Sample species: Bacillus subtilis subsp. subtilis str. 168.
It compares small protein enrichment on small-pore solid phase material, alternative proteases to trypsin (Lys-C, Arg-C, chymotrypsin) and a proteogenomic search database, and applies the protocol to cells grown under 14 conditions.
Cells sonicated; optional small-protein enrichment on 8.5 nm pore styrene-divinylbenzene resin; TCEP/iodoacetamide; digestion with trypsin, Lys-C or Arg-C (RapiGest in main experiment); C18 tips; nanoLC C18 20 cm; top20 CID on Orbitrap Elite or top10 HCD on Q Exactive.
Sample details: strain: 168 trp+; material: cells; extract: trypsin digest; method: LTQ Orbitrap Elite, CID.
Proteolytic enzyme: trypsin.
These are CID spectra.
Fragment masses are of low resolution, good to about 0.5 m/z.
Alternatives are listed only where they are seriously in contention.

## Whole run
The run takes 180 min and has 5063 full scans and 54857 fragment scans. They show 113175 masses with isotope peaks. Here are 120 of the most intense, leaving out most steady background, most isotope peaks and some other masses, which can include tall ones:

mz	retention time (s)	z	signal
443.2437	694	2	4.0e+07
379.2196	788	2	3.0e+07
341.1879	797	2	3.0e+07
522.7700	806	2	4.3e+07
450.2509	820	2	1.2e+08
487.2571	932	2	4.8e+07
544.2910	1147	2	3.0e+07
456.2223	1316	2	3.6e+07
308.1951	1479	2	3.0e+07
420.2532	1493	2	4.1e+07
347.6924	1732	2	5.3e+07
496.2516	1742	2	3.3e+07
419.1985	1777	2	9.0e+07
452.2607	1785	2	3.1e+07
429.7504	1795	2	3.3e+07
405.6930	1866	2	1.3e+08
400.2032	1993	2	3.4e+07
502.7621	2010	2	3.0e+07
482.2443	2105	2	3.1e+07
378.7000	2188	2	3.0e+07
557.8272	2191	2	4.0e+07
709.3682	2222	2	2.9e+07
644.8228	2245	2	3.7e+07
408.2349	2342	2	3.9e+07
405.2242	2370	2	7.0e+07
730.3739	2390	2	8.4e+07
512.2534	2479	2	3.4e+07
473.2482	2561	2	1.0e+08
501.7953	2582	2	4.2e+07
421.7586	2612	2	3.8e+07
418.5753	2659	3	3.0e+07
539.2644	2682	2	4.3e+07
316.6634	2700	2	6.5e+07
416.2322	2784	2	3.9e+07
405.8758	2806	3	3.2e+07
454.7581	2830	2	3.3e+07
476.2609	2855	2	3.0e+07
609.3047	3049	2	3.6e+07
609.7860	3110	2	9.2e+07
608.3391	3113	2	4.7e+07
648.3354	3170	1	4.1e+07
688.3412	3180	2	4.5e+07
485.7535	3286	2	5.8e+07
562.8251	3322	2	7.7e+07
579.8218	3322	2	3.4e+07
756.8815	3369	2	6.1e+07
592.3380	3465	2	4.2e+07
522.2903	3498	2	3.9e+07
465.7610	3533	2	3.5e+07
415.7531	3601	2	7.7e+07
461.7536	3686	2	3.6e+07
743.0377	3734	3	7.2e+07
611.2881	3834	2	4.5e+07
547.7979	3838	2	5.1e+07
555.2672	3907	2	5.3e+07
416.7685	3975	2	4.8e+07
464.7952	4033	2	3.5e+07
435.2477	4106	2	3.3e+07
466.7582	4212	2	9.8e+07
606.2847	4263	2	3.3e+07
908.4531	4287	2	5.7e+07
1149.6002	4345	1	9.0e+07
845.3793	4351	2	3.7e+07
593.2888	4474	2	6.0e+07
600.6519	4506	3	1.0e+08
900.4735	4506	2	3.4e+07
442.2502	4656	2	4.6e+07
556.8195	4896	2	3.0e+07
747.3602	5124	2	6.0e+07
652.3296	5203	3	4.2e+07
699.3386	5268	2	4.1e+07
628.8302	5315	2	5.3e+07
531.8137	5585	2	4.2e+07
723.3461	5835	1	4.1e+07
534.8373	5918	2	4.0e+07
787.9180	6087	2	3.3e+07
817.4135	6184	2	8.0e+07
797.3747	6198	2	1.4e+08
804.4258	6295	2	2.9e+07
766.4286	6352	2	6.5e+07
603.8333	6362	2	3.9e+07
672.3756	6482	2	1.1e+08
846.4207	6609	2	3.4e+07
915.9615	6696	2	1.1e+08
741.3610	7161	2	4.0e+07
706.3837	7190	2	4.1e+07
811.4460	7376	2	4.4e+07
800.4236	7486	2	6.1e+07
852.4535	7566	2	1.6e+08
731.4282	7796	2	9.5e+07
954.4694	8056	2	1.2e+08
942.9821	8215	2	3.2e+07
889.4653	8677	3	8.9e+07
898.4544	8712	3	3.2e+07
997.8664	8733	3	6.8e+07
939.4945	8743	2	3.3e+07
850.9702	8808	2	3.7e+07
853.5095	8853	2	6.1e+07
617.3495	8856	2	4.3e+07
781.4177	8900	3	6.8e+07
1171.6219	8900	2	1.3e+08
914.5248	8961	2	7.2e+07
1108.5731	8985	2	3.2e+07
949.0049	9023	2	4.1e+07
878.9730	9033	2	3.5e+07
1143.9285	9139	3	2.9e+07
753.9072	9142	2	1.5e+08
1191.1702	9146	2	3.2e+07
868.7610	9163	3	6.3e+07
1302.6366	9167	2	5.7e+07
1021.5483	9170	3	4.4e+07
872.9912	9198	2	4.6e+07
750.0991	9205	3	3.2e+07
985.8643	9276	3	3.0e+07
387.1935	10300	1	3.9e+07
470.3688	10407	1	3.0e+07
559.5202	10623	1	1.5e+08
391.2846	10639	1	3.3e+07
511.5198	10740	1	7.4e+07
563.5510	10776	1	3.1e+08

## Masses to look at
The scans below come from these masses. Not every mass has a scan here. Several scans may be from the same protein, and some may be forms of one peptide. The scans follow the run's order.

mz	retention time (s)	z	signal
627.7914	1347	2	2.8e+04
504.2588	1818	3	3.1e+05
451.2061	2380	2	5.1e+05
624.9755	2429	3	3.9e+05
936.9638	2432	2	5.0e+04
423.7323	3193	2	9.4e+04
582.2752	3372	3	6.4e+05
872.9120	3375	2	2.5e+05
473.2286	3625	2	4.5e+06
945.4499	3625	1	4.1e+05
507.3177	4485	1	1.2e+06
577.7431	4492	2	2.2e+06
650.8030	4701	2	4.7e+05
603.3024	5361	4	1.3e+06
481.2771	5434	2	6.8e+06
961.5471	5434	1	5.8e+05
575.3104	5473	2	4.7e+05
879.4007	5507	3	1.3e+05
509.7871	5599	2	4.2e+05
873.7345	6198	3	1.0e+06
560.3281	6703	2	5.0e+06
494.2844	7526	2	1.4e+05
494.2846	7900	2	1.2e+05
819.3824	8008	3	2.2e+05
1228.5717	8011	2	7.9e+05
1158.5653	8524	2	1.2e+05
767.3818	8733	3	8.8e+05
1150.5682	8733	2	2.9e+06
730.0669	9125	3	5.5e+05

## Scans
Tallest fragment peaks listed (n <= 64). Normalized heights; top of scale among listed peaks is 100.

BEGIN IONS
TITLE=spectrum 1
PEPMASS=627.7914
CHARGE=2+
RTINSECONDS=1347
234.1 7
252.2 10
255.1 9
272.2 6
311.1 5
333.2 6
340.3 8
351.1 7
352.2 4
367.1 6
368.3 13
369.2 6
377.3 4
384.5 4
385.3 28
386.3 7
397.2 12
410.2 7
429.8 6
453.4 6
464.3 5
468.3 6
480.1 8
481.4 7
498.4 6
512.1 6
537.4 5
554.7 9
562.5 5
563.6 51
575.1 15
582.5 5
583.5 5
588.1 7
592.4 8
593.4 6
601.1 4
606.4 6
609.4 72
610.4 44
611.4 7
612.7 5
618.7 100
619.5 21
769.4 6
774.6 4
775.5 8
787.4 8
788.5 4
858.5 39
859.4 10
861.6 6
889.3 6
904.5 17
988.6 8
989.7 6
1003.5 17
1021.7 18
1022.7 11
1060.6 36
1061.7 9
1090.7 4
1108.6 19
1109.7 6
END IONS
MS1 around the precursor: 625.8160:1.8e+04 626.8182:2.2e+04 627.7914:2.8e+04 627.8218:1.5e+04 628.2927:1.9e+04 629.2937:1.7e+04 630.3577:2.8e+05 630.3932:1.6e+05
Top candidate: H[+57.0215]GVEGSYAYSK [weak, 50%] / [+57.0215]-HGVEGSYAYSK [very weak, 35%]
These differ only in where the modification sits.
Assigned peaks (first sequence):
y3 +YSK: 397.2
y4 +A: 468.3
y7 +GSY: 775.5
y8 +E: 904.5
y9 +V: 1003.5
y10 +G: 1060.6
b2 +H[+57.0215]G: 252.2
b5 +VEG: 537.4
b7 +SY: 787.4
b8 +A: 858.5
b9 +Y: 1021.7
b10 +S: 1108.6
b3-H2O: 333.2
b6-H2O: 606.4
b7-H2O: 769.4
precursor-H2O^2: 618.7
b7 iso1: 788.5
b8 iso1: 859.4
b9 iso1: 1022.7
y10 iso1: 1061.7
b10 iso1: 1109.7

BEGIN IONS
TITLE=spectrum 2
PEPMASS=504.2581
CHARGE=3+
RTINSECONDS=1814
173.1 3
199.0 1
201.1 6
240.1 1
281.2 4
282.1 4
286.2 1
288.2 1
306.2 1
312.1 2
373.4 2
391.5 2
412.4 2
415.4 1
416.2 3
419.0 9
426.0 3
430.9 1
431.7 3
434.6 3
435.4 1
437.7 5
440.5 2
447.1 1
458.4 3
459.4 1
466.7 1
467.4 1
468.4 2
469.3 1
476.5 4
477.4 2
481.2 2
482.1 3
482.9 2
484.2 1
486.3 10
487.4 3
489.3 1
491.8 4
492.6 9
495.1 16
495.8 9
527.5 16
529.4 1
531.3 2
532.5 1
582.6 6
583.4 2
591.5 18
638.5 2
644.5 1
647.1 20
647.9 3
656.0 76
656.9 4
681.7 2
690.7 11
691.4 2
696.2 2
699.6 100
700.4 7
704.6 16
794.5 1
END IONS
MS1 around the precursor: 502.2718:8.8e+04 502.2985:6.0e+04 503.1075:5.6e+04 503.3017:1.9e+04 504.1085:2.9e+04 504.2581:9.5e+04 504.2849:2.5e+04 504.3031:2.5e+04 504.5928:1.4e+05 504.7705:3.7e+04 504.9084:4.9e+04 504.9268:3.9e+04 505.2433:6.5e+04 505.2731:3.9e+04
Top candidate: ISEQANSHIENIR [very strong, 99%]
Assigned peaks:
y4: 531.3
y8^2: 491.8
y9^2 +A: 527.5
y10^2 +Q: 591.5
y11^2 +E: 656.0
y12^2 +S: 699.6
b2 +IS: 201.1
b4 +EQ: 458.4
y11-H2O^2: 647.1
b3-H2O: 312.1
a2: 173.1
y12-H2O^2 or y12-NH3^2: 690.7

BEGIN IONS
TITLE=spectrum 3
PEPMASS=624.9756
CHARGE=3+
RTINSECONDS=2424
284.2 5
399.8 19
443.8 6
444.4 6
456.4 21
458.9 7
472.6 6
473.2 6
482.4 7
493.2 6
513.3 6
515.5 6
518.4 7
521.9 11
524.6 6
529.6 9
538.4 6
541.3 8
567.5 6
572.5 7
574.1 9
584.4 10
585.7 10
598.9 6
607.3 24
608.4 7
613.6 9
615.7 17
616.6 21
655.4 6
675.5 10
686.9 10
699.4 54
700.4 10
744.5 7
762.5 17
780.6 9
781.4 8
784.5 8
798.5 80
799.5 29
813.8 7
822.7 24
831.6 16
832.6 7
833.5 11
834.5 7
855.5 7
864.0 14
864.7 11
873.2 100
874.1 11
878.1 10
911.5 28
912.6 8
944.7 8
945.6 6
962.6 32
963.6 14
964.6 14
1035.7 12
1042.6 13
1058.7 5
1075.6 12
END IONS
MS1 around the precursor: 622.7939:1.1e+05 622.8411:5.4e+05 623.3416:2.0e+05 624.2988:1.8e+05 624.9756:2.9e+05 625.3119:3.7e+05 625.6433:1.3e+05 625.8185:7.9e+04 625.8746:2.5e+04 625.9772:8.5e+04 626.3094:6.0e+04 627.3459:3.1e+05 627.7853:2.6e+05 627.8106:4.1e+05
Top candidate: KTGVDTTQMIVDQDGHK [very strong, 99%]
Assigned peaks:
y2 +HK: 284.2
y5 +QDG: 584.4
y6 +D: 699.4
y7 +V: 798.5
y7^2: 399.8
y8 +I: 911.5
y9 +M: 1042.6
y9^2: 521.9
y12^2 +TTQ: 686.9
y13^2 +D: 744.5
y15^2 +GV: 822.7
y16^2 +T: 873.2
b8: 831.6
b9 +M: 962.6
b10 +I: 1075.6
b10^2: 538.4
a7: 675.5
y8^2 or y4: 456.4
b16^2 or y16-H2O^2: 864.0
y6 iso1: 700.4
y7 iso1: 799.5
b8 iso1: 832.6
y8 iso1: 912.6
b9 iso1: 963.6

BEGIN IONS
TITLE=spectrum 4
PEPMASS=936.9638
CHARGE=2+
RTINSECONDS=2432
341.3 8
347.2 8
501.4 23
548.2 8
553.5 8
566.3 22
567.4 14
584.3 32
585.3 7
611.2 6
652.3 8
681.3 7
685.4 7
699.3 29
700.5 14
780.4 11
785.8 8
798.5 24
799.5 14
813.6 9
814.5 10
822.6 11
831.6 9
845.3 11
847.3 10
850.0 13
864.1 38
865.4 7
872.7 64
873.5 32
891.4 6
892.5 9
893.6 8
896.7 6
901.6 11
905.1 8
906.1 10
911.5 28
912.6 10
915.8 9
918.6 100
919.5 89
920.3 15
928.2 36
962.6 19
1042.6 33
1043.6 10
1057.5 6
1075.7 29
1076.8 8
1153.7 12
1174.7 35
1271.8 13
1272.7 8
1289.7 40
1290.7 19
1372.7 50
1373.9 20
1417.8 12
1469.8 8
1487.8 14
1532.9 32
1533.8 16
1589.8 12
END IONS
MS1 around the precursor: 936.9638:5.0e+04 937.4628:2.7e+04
Same neutral mass as scan 3, in a different charge state and at about the same time. The peaks in common include scan 3's b9, b10, y5, y6, y7, y8, y9 and y15^2.
Top candidate: KTGVDTTQMIVDQDGHK [very strong, 99%]
Assigned peaks:
y3 +GHK: 341.3
y5 +QD: 584.3
y6 +D: 699.3
y7 +V: 798.5
y8 +I: 911.5
y9 +M: 1042.6
y12 +TTQ: 1372.7
y13 +D: 1487.8
y15^2 +GV: 822.6
b5: 501.4
b8 +TTQ: 831.6
b9 +M: 962.6
b10 +I: 1075.7
b11 +V: 1174.7
b12 +D: 1289.7
b13 +Q: 1417.8
b14 +D: 1532.9
b15 +G: 1589.8
y5-H2O: 566.3
y6-H2O: 681.3
y7-H2O: 780.4
y10-NH3: 1153.7
y13-H2O: 1469.8
b7-H2O: 685.4
b8-NH3: 814.5
b10-H2O: 1057.5
y15-H2O^2 or b8-H2O: 813.6
b16^2 or y16-H2O^2: 864.1
y11 or b12-H2O: 1271.8
precursor-H2O^2: 928.2
y6 iso1: 700.5
y7 iso1: 799.5
y8 iso1: 912.6
y9 iso1: 1043.6
b10 iso1: 1076.8
b12 iso1: 1290.7
y12 iso1: 1373.9
b14 iso1: 1533.8

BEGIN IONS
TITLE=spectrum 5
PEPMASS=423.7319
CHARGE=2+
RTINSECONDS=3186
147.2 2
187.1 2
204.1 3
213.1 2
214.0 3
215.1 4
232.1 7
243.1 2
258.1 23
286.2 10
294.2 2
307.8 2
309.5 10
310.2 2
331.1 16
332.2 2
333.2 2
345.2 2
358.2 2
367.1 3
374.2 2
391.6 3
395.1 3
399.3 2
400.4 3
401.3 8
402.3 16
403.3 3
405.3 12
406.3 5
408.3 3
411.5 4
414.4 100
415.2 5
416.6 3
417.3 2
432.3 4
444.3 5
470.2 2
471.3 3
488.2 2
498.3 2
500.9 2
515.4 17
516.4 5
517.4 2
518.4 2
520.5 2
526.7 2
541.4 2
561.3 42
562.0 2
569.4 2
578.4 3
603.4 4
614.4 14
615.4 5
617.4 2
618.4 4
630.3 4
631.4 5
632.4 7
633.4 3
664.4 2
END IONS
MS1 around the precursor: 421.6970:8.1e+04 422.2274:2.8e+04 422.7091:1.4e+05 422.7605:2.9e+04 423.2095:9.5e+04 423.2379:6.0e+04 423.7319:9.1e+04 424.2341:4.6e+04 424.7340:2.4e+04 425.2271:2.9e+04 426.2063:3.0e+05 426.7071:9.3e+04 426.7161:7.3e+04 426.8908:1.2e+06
Top candidate: [+57.0215]-DIETALK [very weak, 30%]
Assigned peaks:
y1 +K: 147.2
y3 +AL: 331.1
y4 +T: 432.3
y5 +E: 561.3
b2 +[+57.0215]-DI: 286.2
a2: 258.1
precursor-H2O^2: 414.4

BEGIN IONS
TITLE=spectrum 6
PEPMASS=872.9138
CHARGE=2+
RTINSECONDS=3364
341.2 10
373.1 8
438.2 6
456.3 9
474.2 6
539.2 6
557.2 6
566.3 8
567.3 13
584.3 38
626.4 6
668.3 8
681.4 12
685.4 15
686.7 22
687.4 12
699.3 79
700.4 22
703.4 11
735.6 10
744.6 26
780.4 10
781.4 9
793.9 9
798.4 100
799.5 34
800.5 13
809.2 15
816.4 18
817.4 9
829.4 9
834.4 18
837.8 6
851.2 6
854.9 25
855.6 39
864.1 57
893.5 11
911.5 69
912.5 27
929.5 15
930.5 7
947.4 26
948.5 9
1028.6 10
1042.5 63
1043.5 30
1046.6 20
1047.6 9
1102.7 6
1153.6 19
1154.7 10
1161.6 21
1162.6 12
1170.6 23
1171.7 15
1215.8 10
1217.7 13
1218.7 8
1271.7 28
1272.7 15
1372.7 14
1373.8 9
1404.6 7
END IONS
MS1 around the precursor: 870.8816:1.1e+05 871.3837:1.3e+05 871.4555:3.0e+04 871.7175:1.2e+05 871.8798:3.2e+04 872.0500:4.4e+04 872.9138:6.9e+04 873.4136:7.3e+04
Against scan 3, the neutral mass is about 128.09 Da lighter. Recurring here: scan 3's y5, y6, y7, y8, y9 and y13^2. Shifted by that mass: that scan's b8 to 703.4 (b7 here), b9 to 834.4 (b8 here), b10 to 947.4 (b9 here).
Top candidate: TGVDTTQMIVDQDGHK [very strong, 99%]
Assigned peaks:
y3 +GHK: 341.2
y4 +D: 456.3
y5 +Q: 584.3
y6 +D: 699.3
y7 +V: 798.4
y8 +I: 911.5
y9 +M: 1042.5
y10 +Q: 1170.6
y12 +TT: 1372.7
y13^2 +D: 744.6
y14^2 +V: 793.9
b4: 373.1
b5 +T: 474.2
b7 +TQ: 703.4
b8 +M: 834.4
b9 +I: 947.4
b10 +V: 1046.6
b11 +D: 1161.6
b13 +QD: 1404.6
y4-H2O: 438.2
y5-H2O: 566.3
y5-NH3: 567.3
y6-H2O: 681.4
y7-H2O: 780.4
y8-H2O: 893.5
y10-NH3: 1153.6
b6-H2O: 557.2
b7-H2O: 685.4
b8-H2O: 816.4
b9-H2O: 929.5
b10-H2O: 1028.6
y11 or b12-H2O: 1271.7
precursor-H2O^2: 864.1
y6 iso1: 700.4
y7 iso1: 799.5
y8 iso1: 912.5
b9 iso1: 948.5
y9 iso1: 1043.5
b10 iso1: 1047.6
y10-NH3 iso1: 1154.7
b11 iso1: 1162.6
y10 iso1: 1171.7
y12 iso1: 1373.8

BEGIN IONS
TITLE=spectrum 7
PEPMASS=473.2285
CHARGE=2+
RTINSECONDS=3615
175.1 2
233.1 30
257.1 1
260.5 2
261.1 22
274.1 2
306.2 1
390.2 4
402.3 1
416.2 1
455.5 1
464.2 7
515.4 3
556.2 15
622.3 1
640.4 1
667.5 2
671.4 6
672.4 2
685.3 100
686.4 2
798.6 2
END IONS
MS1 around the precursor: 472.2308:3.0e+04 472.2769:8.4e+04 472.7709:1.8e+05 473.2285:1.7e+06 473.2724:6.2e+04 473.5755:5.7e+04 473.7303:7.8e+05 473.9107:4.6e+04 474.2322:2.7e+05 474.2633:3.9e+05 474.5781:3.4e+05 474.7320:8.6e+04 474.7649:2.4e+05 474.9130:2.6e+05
Top candidate: FIESYMR [very strong, 98%]
Assigned peaks:
y1 +R: 175.1
y2 +M: 306.2
y4 +SY: 556.2
y5 +E: 685.3
y6 +I: 798.6
b2 +FI: 261.1
b3 +E: 390.2
b5-H2O: 622.3
a2: 233.1
precursor-H2O^2: 464.2
y5 iso1: 686.4

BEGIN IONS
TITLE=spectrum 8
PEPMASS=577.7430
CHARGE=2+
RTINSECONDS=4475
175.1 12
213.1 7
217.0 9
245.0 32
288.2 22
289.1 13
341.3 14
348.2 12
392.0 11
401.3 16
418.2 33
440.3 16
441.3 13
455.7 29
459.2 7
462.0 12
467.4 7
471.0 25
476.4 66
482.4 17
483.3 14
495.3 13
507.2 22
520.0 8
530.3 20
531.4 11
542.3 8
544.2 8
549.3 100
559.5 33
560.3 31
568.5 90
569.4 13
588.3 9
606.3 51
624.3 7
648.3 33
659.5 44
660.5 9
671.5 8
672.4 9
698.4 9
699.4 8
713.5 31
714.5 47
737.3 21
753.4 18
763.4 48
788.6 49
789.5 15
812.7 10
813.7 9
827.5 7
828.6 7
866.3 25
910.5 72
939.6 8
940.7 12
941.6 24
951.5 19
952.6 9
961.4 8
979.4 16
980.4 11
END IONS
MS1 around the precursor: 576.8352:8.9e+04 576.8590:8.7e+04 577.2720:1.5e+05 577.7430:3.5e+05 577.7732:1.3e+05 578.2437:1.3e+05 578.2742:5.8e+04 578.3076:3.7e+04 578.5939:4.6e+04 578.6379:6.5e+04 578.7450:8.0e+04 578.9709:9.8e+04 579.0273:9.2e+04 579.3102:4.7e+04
Top candidate: DEFDVMENR [very strong, 99%]
Assigned peaks:
y1 +R: 175.1
y3 +EN: 418.2
y4 +M: 549.3
y5 +V: 648.3
y6 +D: 763.4
y7 +F: 910.5
y7^2: 455.7
b2 +DE: 245.0
b4 +FD: 507.2
b5 +V: 606.3
b6 +M: 737.3
b7 +E: 866.3
b5-H2O: 588.3
a2: 217.0
precursor-H2O^2: 568.5

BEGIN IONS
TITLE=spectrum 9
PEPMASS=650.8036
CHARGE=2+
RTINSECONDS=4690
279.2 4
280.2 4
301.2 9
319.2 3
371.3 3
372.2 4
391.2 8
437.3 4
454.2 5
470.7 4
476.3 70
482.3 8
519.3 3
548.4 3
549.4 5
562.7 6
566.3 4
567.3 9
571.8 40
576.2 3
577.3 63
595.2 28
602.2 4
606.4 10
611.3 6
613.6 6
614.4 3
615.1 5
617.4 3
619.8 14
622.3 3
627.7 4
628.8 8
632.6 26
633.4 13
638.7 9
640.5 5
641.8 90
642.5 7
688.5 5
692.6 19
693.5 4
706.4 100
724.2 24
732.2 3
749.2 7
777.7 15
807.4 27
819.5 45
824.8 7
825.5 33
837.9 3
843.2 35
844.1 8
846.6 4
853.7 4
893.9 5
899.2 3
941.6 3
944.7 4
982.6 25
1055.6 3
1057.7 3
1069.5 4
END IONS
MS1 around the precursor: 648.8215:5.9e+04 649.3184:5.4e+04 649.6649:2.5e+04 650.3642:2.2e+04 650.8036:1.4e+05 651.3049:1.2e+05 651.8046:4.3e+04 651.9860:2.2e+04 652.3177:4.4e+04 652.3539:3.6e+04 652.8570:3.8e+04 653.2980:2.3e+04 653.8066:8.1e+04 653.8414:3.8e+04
Top candidate: GTC[+57.0215]YIETPFGR [very strong, 99%]
Assigned peaks:
y4: 476.3
y5 +T: 577.3
y6 +E: 706.4
y7 +I: 819.5
y8 +Y: 982.6
y9^2 +C[+57.0215]: 571.8
b3 +GTC[+57.0215]: 319.2
b4 +Y: 482.3
b5 +I: 595.2
b6 +E: 724.2
b7 +T: 825.5
b9 +PF: 1069.5
y6-H2O: 688.5
b3-H2O: 301.2
b7-H2O: 807.4
a4: 454.2
a5: 567.3
precursor-H2O^2: 641.8

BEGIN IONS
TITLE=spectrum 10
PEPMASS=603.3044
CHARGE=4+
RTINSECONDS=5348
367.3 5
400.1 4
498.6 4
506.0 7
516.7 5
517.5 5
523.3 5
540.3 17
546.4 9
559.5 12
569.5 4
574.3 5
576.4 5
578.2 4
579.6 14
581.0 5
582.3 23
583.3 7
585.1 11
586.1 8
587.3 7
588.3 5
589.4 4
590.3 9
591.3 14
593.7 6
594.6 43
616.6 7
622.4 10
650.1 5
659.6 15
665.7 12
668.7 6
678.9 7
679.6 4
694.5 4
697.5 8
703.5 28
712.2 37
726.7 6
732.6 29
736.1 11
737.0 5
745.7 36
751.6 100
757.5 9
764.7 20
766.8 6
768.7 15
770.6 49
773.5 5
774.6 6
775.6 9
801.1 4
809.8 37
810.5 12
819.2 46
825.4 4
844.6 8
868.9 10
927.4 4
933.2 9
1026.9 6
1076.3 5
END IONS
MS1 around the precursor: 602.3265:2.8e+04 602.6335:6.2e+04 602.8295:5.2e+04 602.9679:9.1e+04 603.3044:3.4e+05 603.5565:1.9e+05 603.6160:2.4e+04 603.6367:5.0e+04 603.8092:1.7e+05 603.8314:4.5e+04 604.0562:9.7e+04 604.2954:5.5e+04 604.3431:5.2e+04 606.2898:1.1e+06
Top candidate: TGGSNEESVNHLFGHSADLVVIK [very strong, 98%]
Assigned peaks:
y7: 757.5
y8 +S: 844.6
y12^2: 650.1
y14^2 +NH: 775.6
y16^2 +SV: 868.9
y16^3: 579.6
y17^2 +E: 933.2
y17^3: 622.4
y18^3 +E: 665.7
y19^3 +N: 703.5
y20^3 +S: 732.6
y21^3 +G: 751.6
y22^3 +G: 770.6

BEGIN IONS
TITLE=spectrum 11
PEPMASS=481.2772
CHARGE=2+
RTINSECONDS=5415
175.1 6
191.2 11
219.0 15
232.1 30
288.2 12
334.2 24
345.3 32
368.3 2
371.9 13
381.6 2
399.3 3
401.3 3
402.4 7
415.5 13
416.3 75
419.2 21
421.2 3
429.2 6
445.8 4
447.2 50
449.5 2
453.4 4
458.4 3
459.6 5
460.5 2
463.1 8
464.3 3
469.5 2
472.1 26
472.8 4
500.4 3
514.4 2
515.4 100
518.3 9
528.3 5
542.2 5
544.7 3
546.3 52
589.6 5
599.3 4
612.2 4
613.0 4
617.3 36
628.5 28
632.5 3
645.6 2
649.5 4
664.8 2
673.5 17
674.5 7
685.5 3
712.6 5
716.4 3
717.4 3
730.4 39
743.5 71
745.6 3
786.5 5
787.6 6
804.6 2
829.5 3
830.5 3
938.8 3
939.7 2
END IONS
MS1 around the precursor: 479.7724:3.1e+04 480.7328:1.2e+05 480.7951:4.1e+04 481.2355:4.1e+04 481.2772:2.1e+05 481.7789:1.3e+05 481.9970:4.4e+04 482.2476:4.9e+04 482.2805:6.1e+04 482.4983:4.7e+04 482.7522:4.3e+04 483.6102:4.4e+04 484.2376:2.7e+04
Top candidate: AFDIVAIGR [very strong, 99%]
Assigned peaks:
y1 +R: 175.1
y2 +G: 232.1
y3 +I: 345.3
y4 +A: 416.3
y5 +V: 515.4
y6 +I: 628.5
y7 +D: 743.5
y8^2 +F: 445.8
b2 +AF: 219.0
b3 +D: 334.2
b4 +I: 447.2
b5 +V: 546.3
b6 +A: 617.3
b7 +I: 730.4
b8 +G: 787.6
y4-NH3: 399.3
b4-H2O: 429.2
b5-H2O: 528.3
b6-H2O: 599.3
a2: 191.2
a4: 419.2
a5: 518.3
precursor-H2O^2: 472.1

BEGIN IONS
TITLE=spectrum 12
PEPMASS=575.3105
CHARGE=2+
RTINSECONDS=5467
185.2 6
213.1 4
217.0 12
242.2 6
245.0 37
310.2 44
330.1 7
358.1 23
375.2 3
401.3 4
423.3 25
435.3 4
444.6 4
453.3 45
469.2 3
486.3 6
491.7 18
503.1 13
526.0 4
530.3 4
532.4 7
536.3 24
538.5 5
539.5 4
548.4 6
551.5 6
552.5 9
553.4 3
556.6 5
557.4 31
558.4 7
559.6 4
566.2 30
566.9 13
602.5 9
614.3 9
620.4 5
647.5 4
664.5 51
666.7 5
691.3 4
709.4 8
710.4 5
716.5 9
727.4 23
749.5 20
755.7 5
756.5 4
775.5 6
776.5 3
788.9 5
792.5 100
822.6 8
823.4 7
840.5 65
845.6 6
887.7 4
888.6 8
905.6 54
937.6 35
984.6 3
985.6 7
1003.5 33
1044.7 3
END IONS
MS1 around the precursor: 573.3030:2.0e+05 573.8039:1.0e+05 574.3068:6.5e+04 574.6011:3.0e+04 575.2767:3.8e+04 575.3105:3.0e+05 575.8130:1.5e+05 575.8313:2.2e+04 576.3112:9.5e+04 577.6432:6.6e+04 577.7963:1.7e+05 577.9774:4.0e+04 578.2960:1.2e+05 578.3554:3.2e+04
Top candidate: DEIQQLLYK [very strong, 99%]
Assigned peaks:
y2 +YK: 310.2
y3 +L: 423.3
y4 +L: 536.3
y5 +Q: 664.5
y6 +Q: 792.5
y7 +I: 905.6
y7^2: 453.3
b2 +DE: 245.0
b3 +I: 358.1
b4 +Q: 486.3
b5 +Q: 614.3
b6 +L: 727.4
b7 +L: 840.5
b8 +Y: 1003.5
y5-NH3: 647.5
y6-NH3: 775.5
y7-NH3: 888.6
b4-NH3: 469.2
b6-H2O: 709.4
b7-H2O: 822.6
b8-H2O: 985.6
a2: 217.0
a3: 330.1
precursor-H2O^2: 566.2
y6-NH3 iso1: 776.5

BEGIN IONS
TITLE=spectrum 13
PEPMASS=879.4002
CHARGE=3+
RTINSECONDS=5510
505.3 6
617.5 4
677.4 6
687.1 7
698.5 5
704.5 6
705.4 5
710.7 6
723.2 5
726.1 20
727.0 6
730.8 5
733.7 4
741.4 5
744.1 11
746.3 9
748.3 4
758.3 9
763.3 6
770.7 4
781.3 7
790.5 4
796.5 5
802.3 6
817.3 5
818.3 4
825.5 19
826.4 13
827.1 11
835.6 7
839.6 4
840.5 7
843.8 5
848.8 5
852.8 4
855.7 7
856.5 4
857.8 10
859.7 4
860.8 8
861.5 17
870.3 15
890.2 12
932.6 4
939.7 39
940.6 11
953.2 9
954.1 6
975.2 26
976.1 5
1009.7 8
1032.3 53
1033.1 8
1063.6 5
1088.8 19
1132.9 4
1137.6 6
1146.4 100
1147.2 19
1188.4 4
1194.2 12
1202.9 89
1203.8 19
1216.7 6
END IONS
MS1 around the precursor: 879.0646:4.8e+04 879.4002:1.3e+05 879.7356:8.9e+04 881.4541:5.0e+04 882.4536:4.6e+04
Top candidate: AC[+57.0215]IDLNAVEYNRPMEETM[+15.9949]TFSK as its M+1 isotope [weak, 55%] / AC[+57.0215]IDLNAVEYNRPM[+15.9949]EETMTFSK as its M+1 isotope [very weak, 30%] / AC[+57.0215]IDLNAVEYN[+0.9840]RPMEETM[+15.9949]TFSK [very weak, 15%]
Assigned peaks (first sequence):
y12^2: 744.1
y13^2 +Y: 825.5
y14^2 +E: 890.2
y15^2 +V: 939.7
y16^2 +A: 975.2
y17^2 +N: 1032.3
y18^2 +L: 1088.8
y18^3: 726.1
y19^2 +D: 1146.4
y20^2 +I: 1202.9
b7: 758.3
b7-NH3: 741.4

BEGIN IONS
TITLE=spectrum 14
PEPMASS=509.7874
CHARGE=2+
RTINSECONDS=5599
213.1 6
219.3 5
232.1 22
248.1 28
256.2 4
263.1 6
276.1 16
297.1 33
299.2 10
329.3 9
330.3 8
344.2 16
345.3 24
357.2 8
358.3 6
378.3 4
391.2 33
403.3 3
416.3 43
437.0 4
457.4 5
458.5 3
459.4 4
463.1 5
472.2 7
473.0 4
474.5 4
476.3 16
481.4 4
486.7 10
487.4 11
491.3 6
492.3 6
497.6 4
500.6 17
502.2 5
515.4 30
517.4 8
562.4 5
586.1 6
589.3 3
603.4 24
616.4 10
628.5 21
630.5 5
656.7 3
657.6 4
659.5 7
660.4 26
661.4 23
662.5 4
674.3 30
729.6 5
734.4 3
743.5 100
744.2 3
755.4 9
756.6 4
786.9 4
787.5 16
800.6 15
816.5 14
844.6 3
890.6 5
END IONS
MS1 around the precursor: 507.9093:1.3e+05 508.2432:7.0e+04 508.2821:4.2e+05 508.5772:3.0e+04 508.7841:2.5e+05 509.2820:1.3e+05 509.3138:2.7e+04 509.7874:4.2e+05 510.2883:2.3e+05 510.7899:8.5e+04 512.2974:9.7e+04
Compared with scan 11, this peptide measures about 57.02 Da heavier. The peaks in common include that scan's y2, y3, y4, y5, y6 and y7. Shifted by that mass: that scan's b2 to 276.1, b3 to 391.2, b5 to 603.4, b6 to 674.3, b7 to 787.5.
Top candidate: [+57.0215]-AFDIVAIGR [moderate, 65%]
Assigned peaks:
y2 +GR: 232.1
y3 +I: 345.3
y4 +A: 416.3
y5 +V: 515.4
y6 +I: 628.5
y7 +D: 743.5
y8 +F: 890.6
b2 +[+57.0215]-AF: 276.1
b3 +D: 391.2
b5 +IV: 603.4
b6 +A: 674.3
b7 +I: 787.5
b8 +G: 844.6
a2: 248.1
a4: 476.3
a8: 816.5

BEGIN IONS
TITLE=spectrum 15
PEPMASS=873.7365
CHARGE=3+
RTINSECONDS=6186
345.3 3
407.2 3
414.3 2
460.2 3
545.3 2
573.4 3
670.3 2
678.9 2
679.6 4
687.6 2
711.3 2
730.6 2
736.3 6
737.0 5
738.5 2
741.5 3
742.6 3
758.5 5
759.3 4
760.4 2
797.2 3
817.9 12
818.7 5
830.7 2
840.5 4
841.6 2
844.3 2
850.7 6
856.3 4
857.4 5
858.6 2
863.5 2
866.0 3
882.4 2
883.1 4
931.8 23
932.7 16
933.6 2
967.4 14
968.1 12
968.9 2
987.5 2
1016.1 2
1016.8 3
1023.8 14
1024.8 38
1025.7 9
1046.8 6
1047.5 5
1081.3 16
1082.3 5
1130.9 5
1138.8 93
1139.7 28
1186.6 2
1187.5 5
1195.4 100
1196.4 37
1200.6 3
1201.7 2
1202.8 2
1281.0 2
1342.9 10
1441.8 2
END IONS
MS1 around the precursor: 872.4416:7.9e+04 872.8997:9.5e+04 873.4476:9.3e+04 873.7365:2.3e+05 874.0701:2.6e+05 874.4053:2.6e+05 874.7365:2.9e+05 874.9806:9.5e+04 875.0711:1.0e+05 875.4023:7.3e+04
Top candidate: AC[+57.0215]IDLNAVEYNRPMEETMTFSK [strong, 90%]
Assigned peaks:
y10: 1200.6
y15^2: 931.8
y16^2 +A: 967.4
y17^2 +N: 1023.8
b3 +AC[+57.0215]I: 345.3
b4 +D: 460.2
b5 +L: 573.4
b7 +NA: 758.5
b8 +V: 857.4
b8 iso1: 858.6
y10 iso1: 1201.7

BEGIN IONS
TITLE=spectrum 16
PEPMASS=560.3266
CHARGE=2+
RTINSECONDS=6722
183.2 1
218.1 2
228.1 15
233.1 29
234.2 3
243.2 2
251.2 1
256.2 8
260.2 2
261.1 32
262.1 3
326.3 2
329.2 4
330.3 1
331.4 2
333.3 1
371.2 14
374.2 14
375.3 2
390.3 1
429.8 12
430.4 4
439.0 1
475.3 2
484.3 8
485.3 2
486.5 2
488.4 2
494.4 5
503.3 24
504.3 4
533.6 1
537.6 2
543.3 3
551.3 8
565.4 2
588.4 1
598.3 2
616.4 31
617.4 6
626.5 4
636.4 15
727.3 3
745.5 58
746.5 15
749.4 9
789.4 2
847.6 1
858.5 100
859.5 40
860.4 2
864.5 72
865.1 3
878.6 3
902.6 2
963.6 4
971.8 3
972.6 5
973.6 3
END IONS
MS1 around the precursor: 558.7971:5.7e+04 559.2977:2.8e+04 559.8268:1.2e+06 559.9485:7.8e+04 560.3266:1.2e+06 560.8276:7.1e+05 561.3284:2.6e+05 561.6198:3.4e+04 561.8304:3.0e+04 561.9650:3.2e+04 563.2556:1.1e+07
Top candidate: M[+15.9949]LLVSGTALAK [strong, 90%]
Assigned peaks:
y2 +AK: 218.1
y3 +L: 331.4
y5 +TA: 503.3
y9: 859.5
y9^2: 430.4
y10 +L: 972.6
b2 +M[+15.9949]L: 261.1
b3 +L: 374.2
b8: 789.4
b9 +L: 902.6
a2: 233.1
precursor-H2O^2: 551.3
b3 iso1: 375.3
y5 iso1: 504.3
y9 iso1: 860.4

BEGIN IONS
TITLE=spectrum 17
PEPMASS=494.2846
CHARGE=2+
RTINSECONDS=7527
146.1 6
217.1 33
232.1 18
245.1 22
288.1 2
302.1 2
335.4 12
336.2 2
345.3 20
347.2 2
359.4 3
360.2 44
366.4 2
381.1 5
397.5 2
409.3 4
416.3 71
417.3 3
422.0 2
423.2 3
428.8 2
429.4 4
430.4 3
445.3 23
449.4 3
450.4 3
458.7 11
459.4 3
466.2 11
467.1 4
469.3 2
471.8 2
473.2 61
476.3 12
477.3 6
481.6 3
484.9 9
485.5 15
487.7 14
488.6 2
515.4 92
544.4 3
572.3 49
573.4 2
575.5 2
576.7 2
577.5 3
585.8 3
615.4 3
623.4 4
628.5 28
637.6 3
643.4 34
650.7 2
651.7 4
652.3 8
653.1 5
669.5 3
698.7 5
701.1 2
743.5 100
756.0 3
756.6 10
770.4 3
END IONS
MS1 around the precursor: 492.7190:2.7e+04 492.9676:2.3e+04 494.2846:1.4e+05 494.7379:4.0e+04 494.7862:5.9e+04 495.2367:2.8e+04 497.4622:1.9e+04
Compared with scan 11, this peptide measures about 26.01 Da heavier. Recurring here: that scan's y2, y3, y4, y5, y6 and y7. Shifted by that mass: scan 11's b2 to 245.1, b3 to 360.2, b4 to 473.2, b5 to 572.3, b6 to 643.4.
Top candidate: [+26.0157]-AFDIVAIGR [strong, 90%]
Assigned peaks:
y2 +GR: 232.1
y3 +I: 345.3
y4 +A: 416.3
y5 +V: 515.4
y6 +I: 628.5
y7 +D: 743.5
b2 +[+26.0157]-AF: 245.1
b3 +D: 360.2
b4 +I: 473.2
b5 +V: 572.3
b6 +A: 643.4
b7 +I: 756.6
a2: 217.1
a4: 445.3
a6: 615.4
precursor-H2O^2: 485.5
y4 iso1: 417.3
b5 iso1: 573.4

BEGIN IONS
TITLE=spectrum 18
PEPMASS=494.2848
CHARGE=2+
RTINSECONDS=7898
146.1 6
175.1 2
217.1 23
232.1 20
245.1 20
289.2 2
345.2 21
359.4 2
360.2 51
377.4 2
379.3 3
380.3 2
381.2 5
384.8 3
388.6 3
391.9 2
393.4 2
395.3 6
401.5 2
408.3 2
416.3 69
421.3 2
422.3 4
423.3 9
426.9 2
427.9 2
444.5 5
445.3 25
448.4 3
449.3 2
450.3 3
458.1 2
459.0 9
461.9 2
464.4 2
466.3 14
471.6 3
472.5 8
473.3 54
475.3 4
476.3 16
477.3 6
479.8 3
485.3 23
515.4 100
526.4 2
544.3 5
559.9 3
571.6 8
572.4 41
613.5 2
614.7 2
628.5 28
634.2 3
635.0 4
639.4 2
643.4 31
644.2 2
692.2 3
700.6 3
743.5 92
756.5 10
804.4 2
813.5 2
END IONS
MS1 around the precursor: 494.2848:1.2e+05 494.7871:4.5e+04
The same precursor as scan 17, but 6 min later. The peaks in common include that scan's b6, b7, y2, y3, y4, y5, y6 and y7.
Top candidate: [+26.0157]-AFDIVAIGR [strong, 90%]
Assigned peaks:
y1 +R: 175.1
y2 +G: 232.1
y3 +I: 345.2
y4 +A: 416.3
y5 +V: 515.4
y6 +I: 628.5
y7 +D: 743.5
b2 +[+26.0157]-AF: 245.1
b3 +D: 360.2
b4 +I: 473.3
b5 +V: 572.4
b6 +A: 643.4
b7 +I: 756.5
b8 +G: 813.5
a2: 217.1
a4: 445.3
precursor-H2O^2: 485.3
b6 iso1: 644.2

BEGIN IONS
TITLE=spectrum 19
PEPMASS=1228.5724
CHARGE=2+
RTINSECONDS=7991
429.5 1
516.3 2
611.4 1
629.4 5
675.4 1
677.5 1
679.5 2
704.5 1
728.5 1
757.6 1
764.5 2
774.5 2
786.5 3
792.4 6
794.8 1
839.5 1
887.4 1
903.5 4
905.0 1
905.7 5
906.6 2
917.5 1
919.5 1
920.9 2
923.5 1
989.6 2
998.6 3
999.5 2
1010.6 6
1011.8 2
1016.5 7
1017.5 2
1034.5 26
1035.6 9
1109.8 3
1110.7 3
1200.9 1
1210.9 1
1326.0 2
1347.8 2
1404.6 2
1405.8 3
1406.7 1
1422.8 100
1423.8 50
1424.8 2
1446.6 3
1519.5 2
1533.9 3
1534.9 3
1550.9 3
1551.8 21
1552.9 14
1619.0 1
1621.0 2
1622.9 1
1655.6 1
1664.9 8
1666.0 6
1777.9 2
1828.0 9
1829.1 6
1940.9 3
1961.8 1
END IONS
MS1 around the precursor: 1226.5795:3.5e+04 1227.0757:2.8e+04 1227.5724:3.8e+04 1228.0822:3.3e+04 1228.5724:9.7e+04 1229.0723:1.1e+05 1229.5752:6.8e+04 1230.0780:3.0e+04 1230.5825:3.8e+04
Top candidate: DDVADLYLEPSEVSEDYIANAK [very strong, 99%]
Assigned peaks:
y6: 679.5
y8 +ED: 923.5
y9 +S: 1010.6
y10 +V: 1109.8
y13 +PSE: 1422.8
y14 +E: 1551.8
y15 +L: 1664.9
y16 +Y: 1828.0
b5: 516.3
b6 +L: 629.4
b7 +Y: 792.4
b9 +LE: 1034.5
b12 +PSE: 1347.8
b16: 1777.9
b17 +Y: 1940.9
y13-H2O: 1404.6
y13-NH3: 1405.8
b6-H2O: 611.4
b7-H2O: 774.5
b9-H2O: 1016.5
y9 iso1: 1011.8
b9-H2O iso1: 1017.5
b9 iso1: 1035.6
y13-NH3 iso1: 1406.7
y13 iso1: 1423.8
y14 iso1: 1552.9
y15 iso1: 1666.0
y16 iso1: 1829.1

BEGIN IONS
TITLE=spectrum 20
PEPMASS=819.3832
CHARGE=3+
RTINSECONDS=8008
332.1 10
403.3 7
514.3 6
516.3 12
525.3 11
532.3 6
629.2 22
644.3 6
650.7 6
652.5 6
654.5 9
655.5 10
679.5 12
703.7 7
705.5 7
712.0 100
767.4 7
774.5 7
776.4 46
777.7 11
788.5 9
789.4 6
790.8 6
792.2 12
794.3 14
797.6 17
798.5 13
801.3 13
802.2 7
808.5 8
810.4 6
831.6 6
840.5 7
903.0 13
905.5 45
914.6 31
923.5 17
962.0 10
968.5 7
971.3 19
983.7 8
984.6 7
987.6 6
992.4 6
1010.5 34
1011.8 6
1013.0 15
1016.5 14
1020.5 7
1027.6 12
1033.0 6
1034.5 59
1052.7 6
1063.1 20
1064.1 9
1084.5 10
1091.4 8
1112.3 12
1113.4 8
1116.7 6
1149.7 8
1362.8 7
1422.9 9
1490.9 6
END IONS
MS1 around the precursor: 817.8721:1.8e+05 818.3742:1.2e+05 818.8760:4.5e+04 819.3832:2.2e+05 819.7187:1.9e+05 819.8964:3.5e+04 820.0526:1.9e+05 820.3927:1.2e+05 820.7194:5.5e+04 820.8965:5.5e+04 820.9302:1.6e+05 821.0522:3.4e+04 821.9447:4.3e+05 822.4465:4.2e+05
Same neutral mass as scan 19, in a different charge state and at about the same time. Shared peaks include that scan's b6, b7, b9, y6, y8, y9 and y13.
Top candidate: DDVADLYLEPSEVSEDYIANAK [very strong, 99%]
Assigned peaks:
y3 +NAK: 332.1
y4 +A: 403.3
y6 +YI: 679.5
y7 +D: 794.3
y8 +E: 923.5
y9 +S: 1010.5
y13: 1422.9
y13^2: 712.0
y14^2 +E: 776.4
y16^2 +YL: 914.6
b6: 629.2
b7 +Y: 792.2
b8 +L: 905.5
b9 +E: 1034.5
b18^2: 1027.6
b19^2 +A: 1063.1
y9-H2O: 992.4
y10-H2O: 1091.4
y12-H2O^2: 654.5
b7-H2O: 774.5
b9-H2O: 1016.5
y5 or b5: 516.3
b17-H2O^2 or y17-H2O^2: 962.0
y17^2 or b17^2: 971.3

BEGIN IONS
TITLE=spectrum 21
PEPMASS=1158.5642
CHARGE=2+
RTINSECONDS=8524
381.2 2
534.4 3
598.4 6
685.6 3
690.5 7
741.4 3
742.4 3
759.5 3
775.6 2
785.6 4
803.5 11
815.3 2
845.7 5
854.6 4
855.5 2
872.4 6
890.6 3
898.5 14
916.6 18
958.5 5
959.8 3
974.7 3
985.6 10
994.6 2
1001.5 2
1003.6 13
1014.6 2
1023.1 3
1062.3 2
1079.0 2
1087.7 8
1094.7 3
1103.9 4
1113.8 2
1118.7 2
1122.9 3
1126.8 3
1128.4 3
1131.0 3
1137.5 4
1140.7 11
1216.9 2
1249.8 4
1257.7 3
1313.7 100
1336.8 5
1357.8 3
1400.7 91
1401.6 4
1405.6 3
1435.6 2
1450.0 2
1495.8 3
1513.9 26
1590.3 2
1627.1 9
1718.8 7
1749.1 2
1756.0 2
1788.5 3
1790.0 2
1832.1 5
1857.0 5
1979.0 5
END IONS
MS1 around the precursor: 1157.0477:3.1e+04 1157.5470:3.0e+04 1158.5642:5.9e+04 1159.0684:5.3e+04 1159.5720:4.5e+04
Top candidate: AGLAFTEILSPEEC[+57.0215]SILM[+15.9949]YR [very strong, 99%]
Assigned peaks:
y4: 598.4
y7 +C[+57.0215]SI: 958.5
y8 +E: 1087.7
y10 +PE: 1313.7
y11 +S: 1400.7
y12 +L: 1513.9
y13 +I: 1627.1
y14 +E: 1756.0
y15 +T: 1857.0
y18^2 +LAF: 1094.7
b7: 690.5
b8 +I: 803.5
b9 +L: 916.6
b10 +S: 1003.6
b16: 1718.8
b17 +L: 1832.1
b18 +M[+15.9949]: 1979.0
y12-H2O: 1495.8
b8-H2O: 785.6
b9-H2O: 898.5
b10-H2O: 985.6
a8: 775.6
y11 iso1: 1401.6

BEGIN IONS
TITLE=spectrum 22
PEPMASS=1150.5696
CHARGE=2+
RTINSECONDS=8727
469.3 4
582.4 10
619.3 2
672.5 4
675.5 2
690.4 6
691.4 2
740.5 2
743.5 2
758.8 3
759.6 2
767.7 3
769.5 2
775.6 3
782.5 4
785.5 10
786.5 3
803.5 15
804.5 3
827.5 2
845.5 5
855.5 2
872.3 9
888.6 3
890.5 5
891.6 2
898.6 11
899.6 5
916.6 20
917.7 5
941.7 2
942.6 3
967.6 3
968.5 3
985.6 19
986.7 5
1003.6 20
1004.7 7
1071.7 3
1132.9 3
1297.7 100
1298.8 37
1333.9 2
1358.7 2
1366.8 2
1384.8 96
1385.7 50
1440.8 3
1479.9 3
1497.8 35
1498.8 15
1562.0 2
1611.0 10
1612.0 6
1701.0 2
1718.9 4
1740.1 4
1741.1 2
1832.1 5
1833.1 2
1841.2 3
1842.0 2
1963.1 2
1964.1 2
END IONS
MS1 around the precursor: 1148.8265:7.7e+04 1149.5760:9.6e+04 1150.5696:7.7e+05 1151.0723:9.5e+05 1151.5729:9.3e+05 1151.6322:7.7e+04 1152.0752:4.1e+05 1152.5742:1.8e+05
Against scan 21, the neutral mass is about 15.99 Da lighter. The peaks in common include that scan's b7, b8, b9, b10, b16 and b17. Shifted by that mass: scan 21's b18 to 1963.1, y4 to 582.4, y7 to 942.6, y8 to 1071.7, y10 to 1297.7.
Top candidate: AGLAFTEILSPEEC[+57.0215]SILMYR [very strong, 99%]
Assigned peaks:
y3 +MYR: 469.3
y4 +L: 582.4
y6 +SI: 782.5
y7 +C[+57.0215]: 942.6
y8 +E: 1071.7
y10 +PE: 1297.7
y11 +S: 1384.8
y12 +L: 1497.8
y13 +I: 1611.0
y14 +E: 1740.1
b7: 690.4
b8 +I: 803.5
b9 +L: 916.6
b10 +S: 1003.6
b13 +PEE: 1358.7
b16 +C[+57.0215]SI: 1718.9
b17 +L: 1832.1
b18 +M: 1963.1
y11-H2O: 1366.8
y12-H2O: 1479.9
b7-H2O: 672.5
b8-H2O: 785.5
b9-H2O: 898.6
b16-H2O: 1701.0
a8: 775.6
a9: 888.6
b10-H2O or y16-H2O^2: 985.6
b7 iso1: 691.4
b8 iso1: 804.5
b9 iso1: 917.7
b10 iso1: 1004.7
y10 iso1: 1298.8
y11 iso1: 1385.7
y12 iso1: 1498.8
y13 iso1: 1612.0
y14 iso1: 1741.1
b17 iso1: 1833.1
b18 iso1: 1964.1

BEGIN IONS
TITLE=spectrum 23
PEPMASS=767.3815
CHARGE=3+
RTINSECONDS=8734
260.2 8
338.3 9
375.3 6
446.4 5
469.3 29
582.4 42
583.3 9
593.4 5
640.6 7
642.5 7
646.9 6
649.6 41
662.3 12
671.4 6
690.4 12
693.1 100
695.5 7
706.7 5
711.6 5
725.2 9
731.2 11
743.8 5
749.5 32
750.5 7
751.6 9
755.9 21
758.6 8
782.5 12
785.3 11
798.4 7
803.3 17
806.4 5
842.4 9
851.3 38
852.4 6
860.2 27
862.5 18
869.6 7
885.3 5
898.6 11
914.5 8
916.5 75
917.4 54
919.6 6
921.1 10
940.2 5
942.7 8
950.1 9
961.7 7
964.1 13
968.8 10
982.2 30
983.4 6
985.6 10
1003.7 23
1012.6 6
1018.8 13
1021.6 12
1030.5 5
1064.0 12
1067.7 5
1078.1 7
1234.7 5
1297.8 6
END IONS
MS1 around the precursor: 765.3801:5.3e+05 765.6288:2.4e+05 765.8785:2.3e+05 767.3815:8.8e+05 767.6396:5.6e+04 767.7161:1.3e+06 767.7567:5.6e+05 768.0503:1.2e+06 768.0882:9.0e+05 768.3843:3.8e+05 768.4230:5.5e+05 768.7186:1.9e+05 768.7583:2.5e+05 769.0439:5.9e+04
Same neutral mass as scan 22, at another charge and at about the same time. Recurring here: that scan's b7, b10, y3, y4, y6 and y7.
Top candidate: AGLAFTEILSPEEC[+57.0215]SILMYR [very strong, 99%]
Assigned peaks:
y2 +YR: 338.3
y3 +M: 469.3
y4 +L: 582.4
y5 +I: 695.5
y6 +S: 782.5
y7 +C[+57.0215]: 942.7
y10^2 +PEE: 649.6
y11^2 +S: 693.1
y12^2 +L: 749.5
y15^2 +TEI: 921.1
b7: 690.4
b10 +ILS: 1003.7
b16^2: 860.2
b18^2 +LM: 982.2
b19^2 +Y: 1064.0
b9-H2O: 898.6
b16-H2O^2: 851.3
b15^2 or b8: 803.3
b17^2 or b9: 916.5
b10-H2O or y16-H2O^2: 985.6
y4 iso1: 583.3

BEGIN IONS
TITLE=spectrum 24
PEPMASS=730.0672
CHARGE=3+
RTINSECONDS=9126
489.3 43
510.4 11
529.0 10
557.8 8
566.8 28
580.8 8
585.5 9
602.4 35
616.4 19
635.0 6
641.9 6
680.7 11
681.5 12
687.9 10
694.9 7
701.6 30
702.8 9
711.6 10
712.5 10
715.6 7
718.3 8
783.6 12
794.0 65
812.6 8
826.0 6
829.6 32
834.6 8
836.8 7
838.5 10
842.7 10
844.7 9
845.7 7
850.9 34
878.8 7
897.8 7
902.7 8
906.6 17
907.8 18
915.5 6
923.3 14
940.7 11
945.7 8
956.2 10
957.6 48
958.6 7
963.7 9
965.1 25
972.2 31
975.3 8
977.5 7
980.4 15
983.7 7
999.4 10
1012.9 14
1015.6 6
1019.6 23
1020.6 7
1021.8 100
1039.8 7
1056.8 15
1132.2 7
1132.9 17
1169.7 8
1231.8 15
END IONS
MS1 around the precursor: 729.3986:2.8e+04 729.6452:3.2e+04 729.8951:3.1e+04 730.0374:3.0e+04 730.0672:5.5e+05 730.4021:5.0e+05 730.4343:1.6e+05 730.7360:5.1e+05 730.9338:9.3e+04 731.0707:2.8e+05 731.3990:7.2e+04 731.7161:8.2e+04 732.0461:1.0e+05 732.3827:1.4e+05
Top candidate: SDDKEAFLLLVQQVINEVK [very strong, 99%]
Assigned peaks:
y4: 489.3
y5 +I: 602.4
y6 +V: 701.6
y7 +Q: 829.6
y8 +Q: 957.6
y9 +V: 1056.8
y9^2: 529.0
y10 +L: 1169.7
y11^2 +L: 641.9
b8: 906.6
b9 +L: 1019.6
b9^2: 510.4
b10^2 +L: 566.8
b11 +V: 1231.8
b11^2: 616.4
b12^2 +Q: 680.7
b14^2 +QV: 794.0
b15^2 +I: 850.9
b16^2 +N: 907.8
b17^2 +E: 972.2
b18^2 +V: 1021.8
y7-NH3: 812.6
y8-NH3: 940.7
y9-NH3: 1039.8
y10^2 or y5-NH3: 585.5
y6 iso1: 702.8
y8 iso1: 958.6
b9 iso1: 1020.6

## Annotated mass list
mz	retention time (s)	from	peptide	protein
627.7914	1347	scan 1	H[+57.0215]GVEGSYAYSK (site uncertain)	iolC
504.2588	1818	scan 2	ISEQANSHIENIR	fliH
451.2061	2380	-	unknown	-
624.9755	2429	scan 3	KTGVDTTQMIVDQDGHK	iolC
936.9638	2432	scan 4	KTGVDTTQMIVDQDGHK	iolC
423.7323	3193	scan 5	[+57.0215]-DIETALK (only a guess)	iolC, if the peptide is right
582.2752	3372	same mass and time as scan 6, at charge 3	TGVDTTQMIVDQDGHK	iolC
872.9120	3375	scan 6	TGVDTTQMIVDQDGHK	iolC
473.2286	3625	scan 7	FIESYMR	iolC
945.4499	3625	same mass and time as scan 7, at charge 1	FIESYMR	iolC
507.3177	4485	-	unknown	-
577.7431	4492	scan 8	DEFDVMENR	iolC
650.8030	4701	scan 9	GTC[+57.0215]YIETPFGR	fliH
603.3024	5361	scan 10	TGGSNEESVNHLFGHSADLVVIK	iolC
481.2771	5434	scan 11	AFDIVAIGR	iolC
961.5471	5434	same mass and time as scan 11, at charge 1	AFDIVAIGR	iolC
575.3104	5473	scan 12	DEIQQLLYK	fliH
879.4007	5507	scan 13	AC[+57.0215]IDLNAVEYNRPMEETM[+15.9949]TFSK as its M+1 isotope (modification uncertain)	iolC
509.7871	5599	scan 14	[+57.0215]-AFDIVAIGR (uncertain)	iolC, if the peptide is right
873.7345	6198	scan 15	AC[+57.0215]IDLNAVEYNRPMEETMTFSK	iolC
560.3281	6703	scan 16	M[+15.9949]LLVSGTALAK	iolC
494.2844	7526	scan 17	[+26.0157]-AFDIVAIGR	iolC
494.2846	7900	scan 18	[+26.0157]-AFDIVAIGR	iolC
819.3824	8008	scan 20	DDVADLYLEPSEVSEDYIANAK	iolC
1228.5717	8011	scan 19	DDVADLYLEPSEVSEDYIANAK	iolC
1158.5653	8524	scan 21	AGLAFTEILSPEEC[+57.0215]SILM[+15.9949]YR	iolC
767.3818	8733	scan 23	AGLAFTEILSPEEC[+57.0215]SILMYR	iolC
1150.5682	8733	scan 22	AGLAFTEILSPEEC[+57.0215]SILMYR	iolC
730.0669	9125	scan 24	SDDKEAFLLLVQQVINEVK	fliH

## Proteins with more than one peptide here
- Scans 1, 3, 4, 6, 7, 8, 10, 11, 13, 15, 16, 17, 18, 19, 20, 21, 22 and 23: 11 peptides of 5-dehydro-2-deoxygluconokinase (iolC, P42414). These scans cover residues 10-40, 74-150 and 207-249 of its 325 residues. Scans 5 and 14 may belong here too.
- Scans 2, 9, 12 and 24: 4 peptides of Probable flagellar assembly protein FliH (fliH, P23449). These scans cover residues 11-23, 109-127, 149-157 and 172-182 of its 208 residues.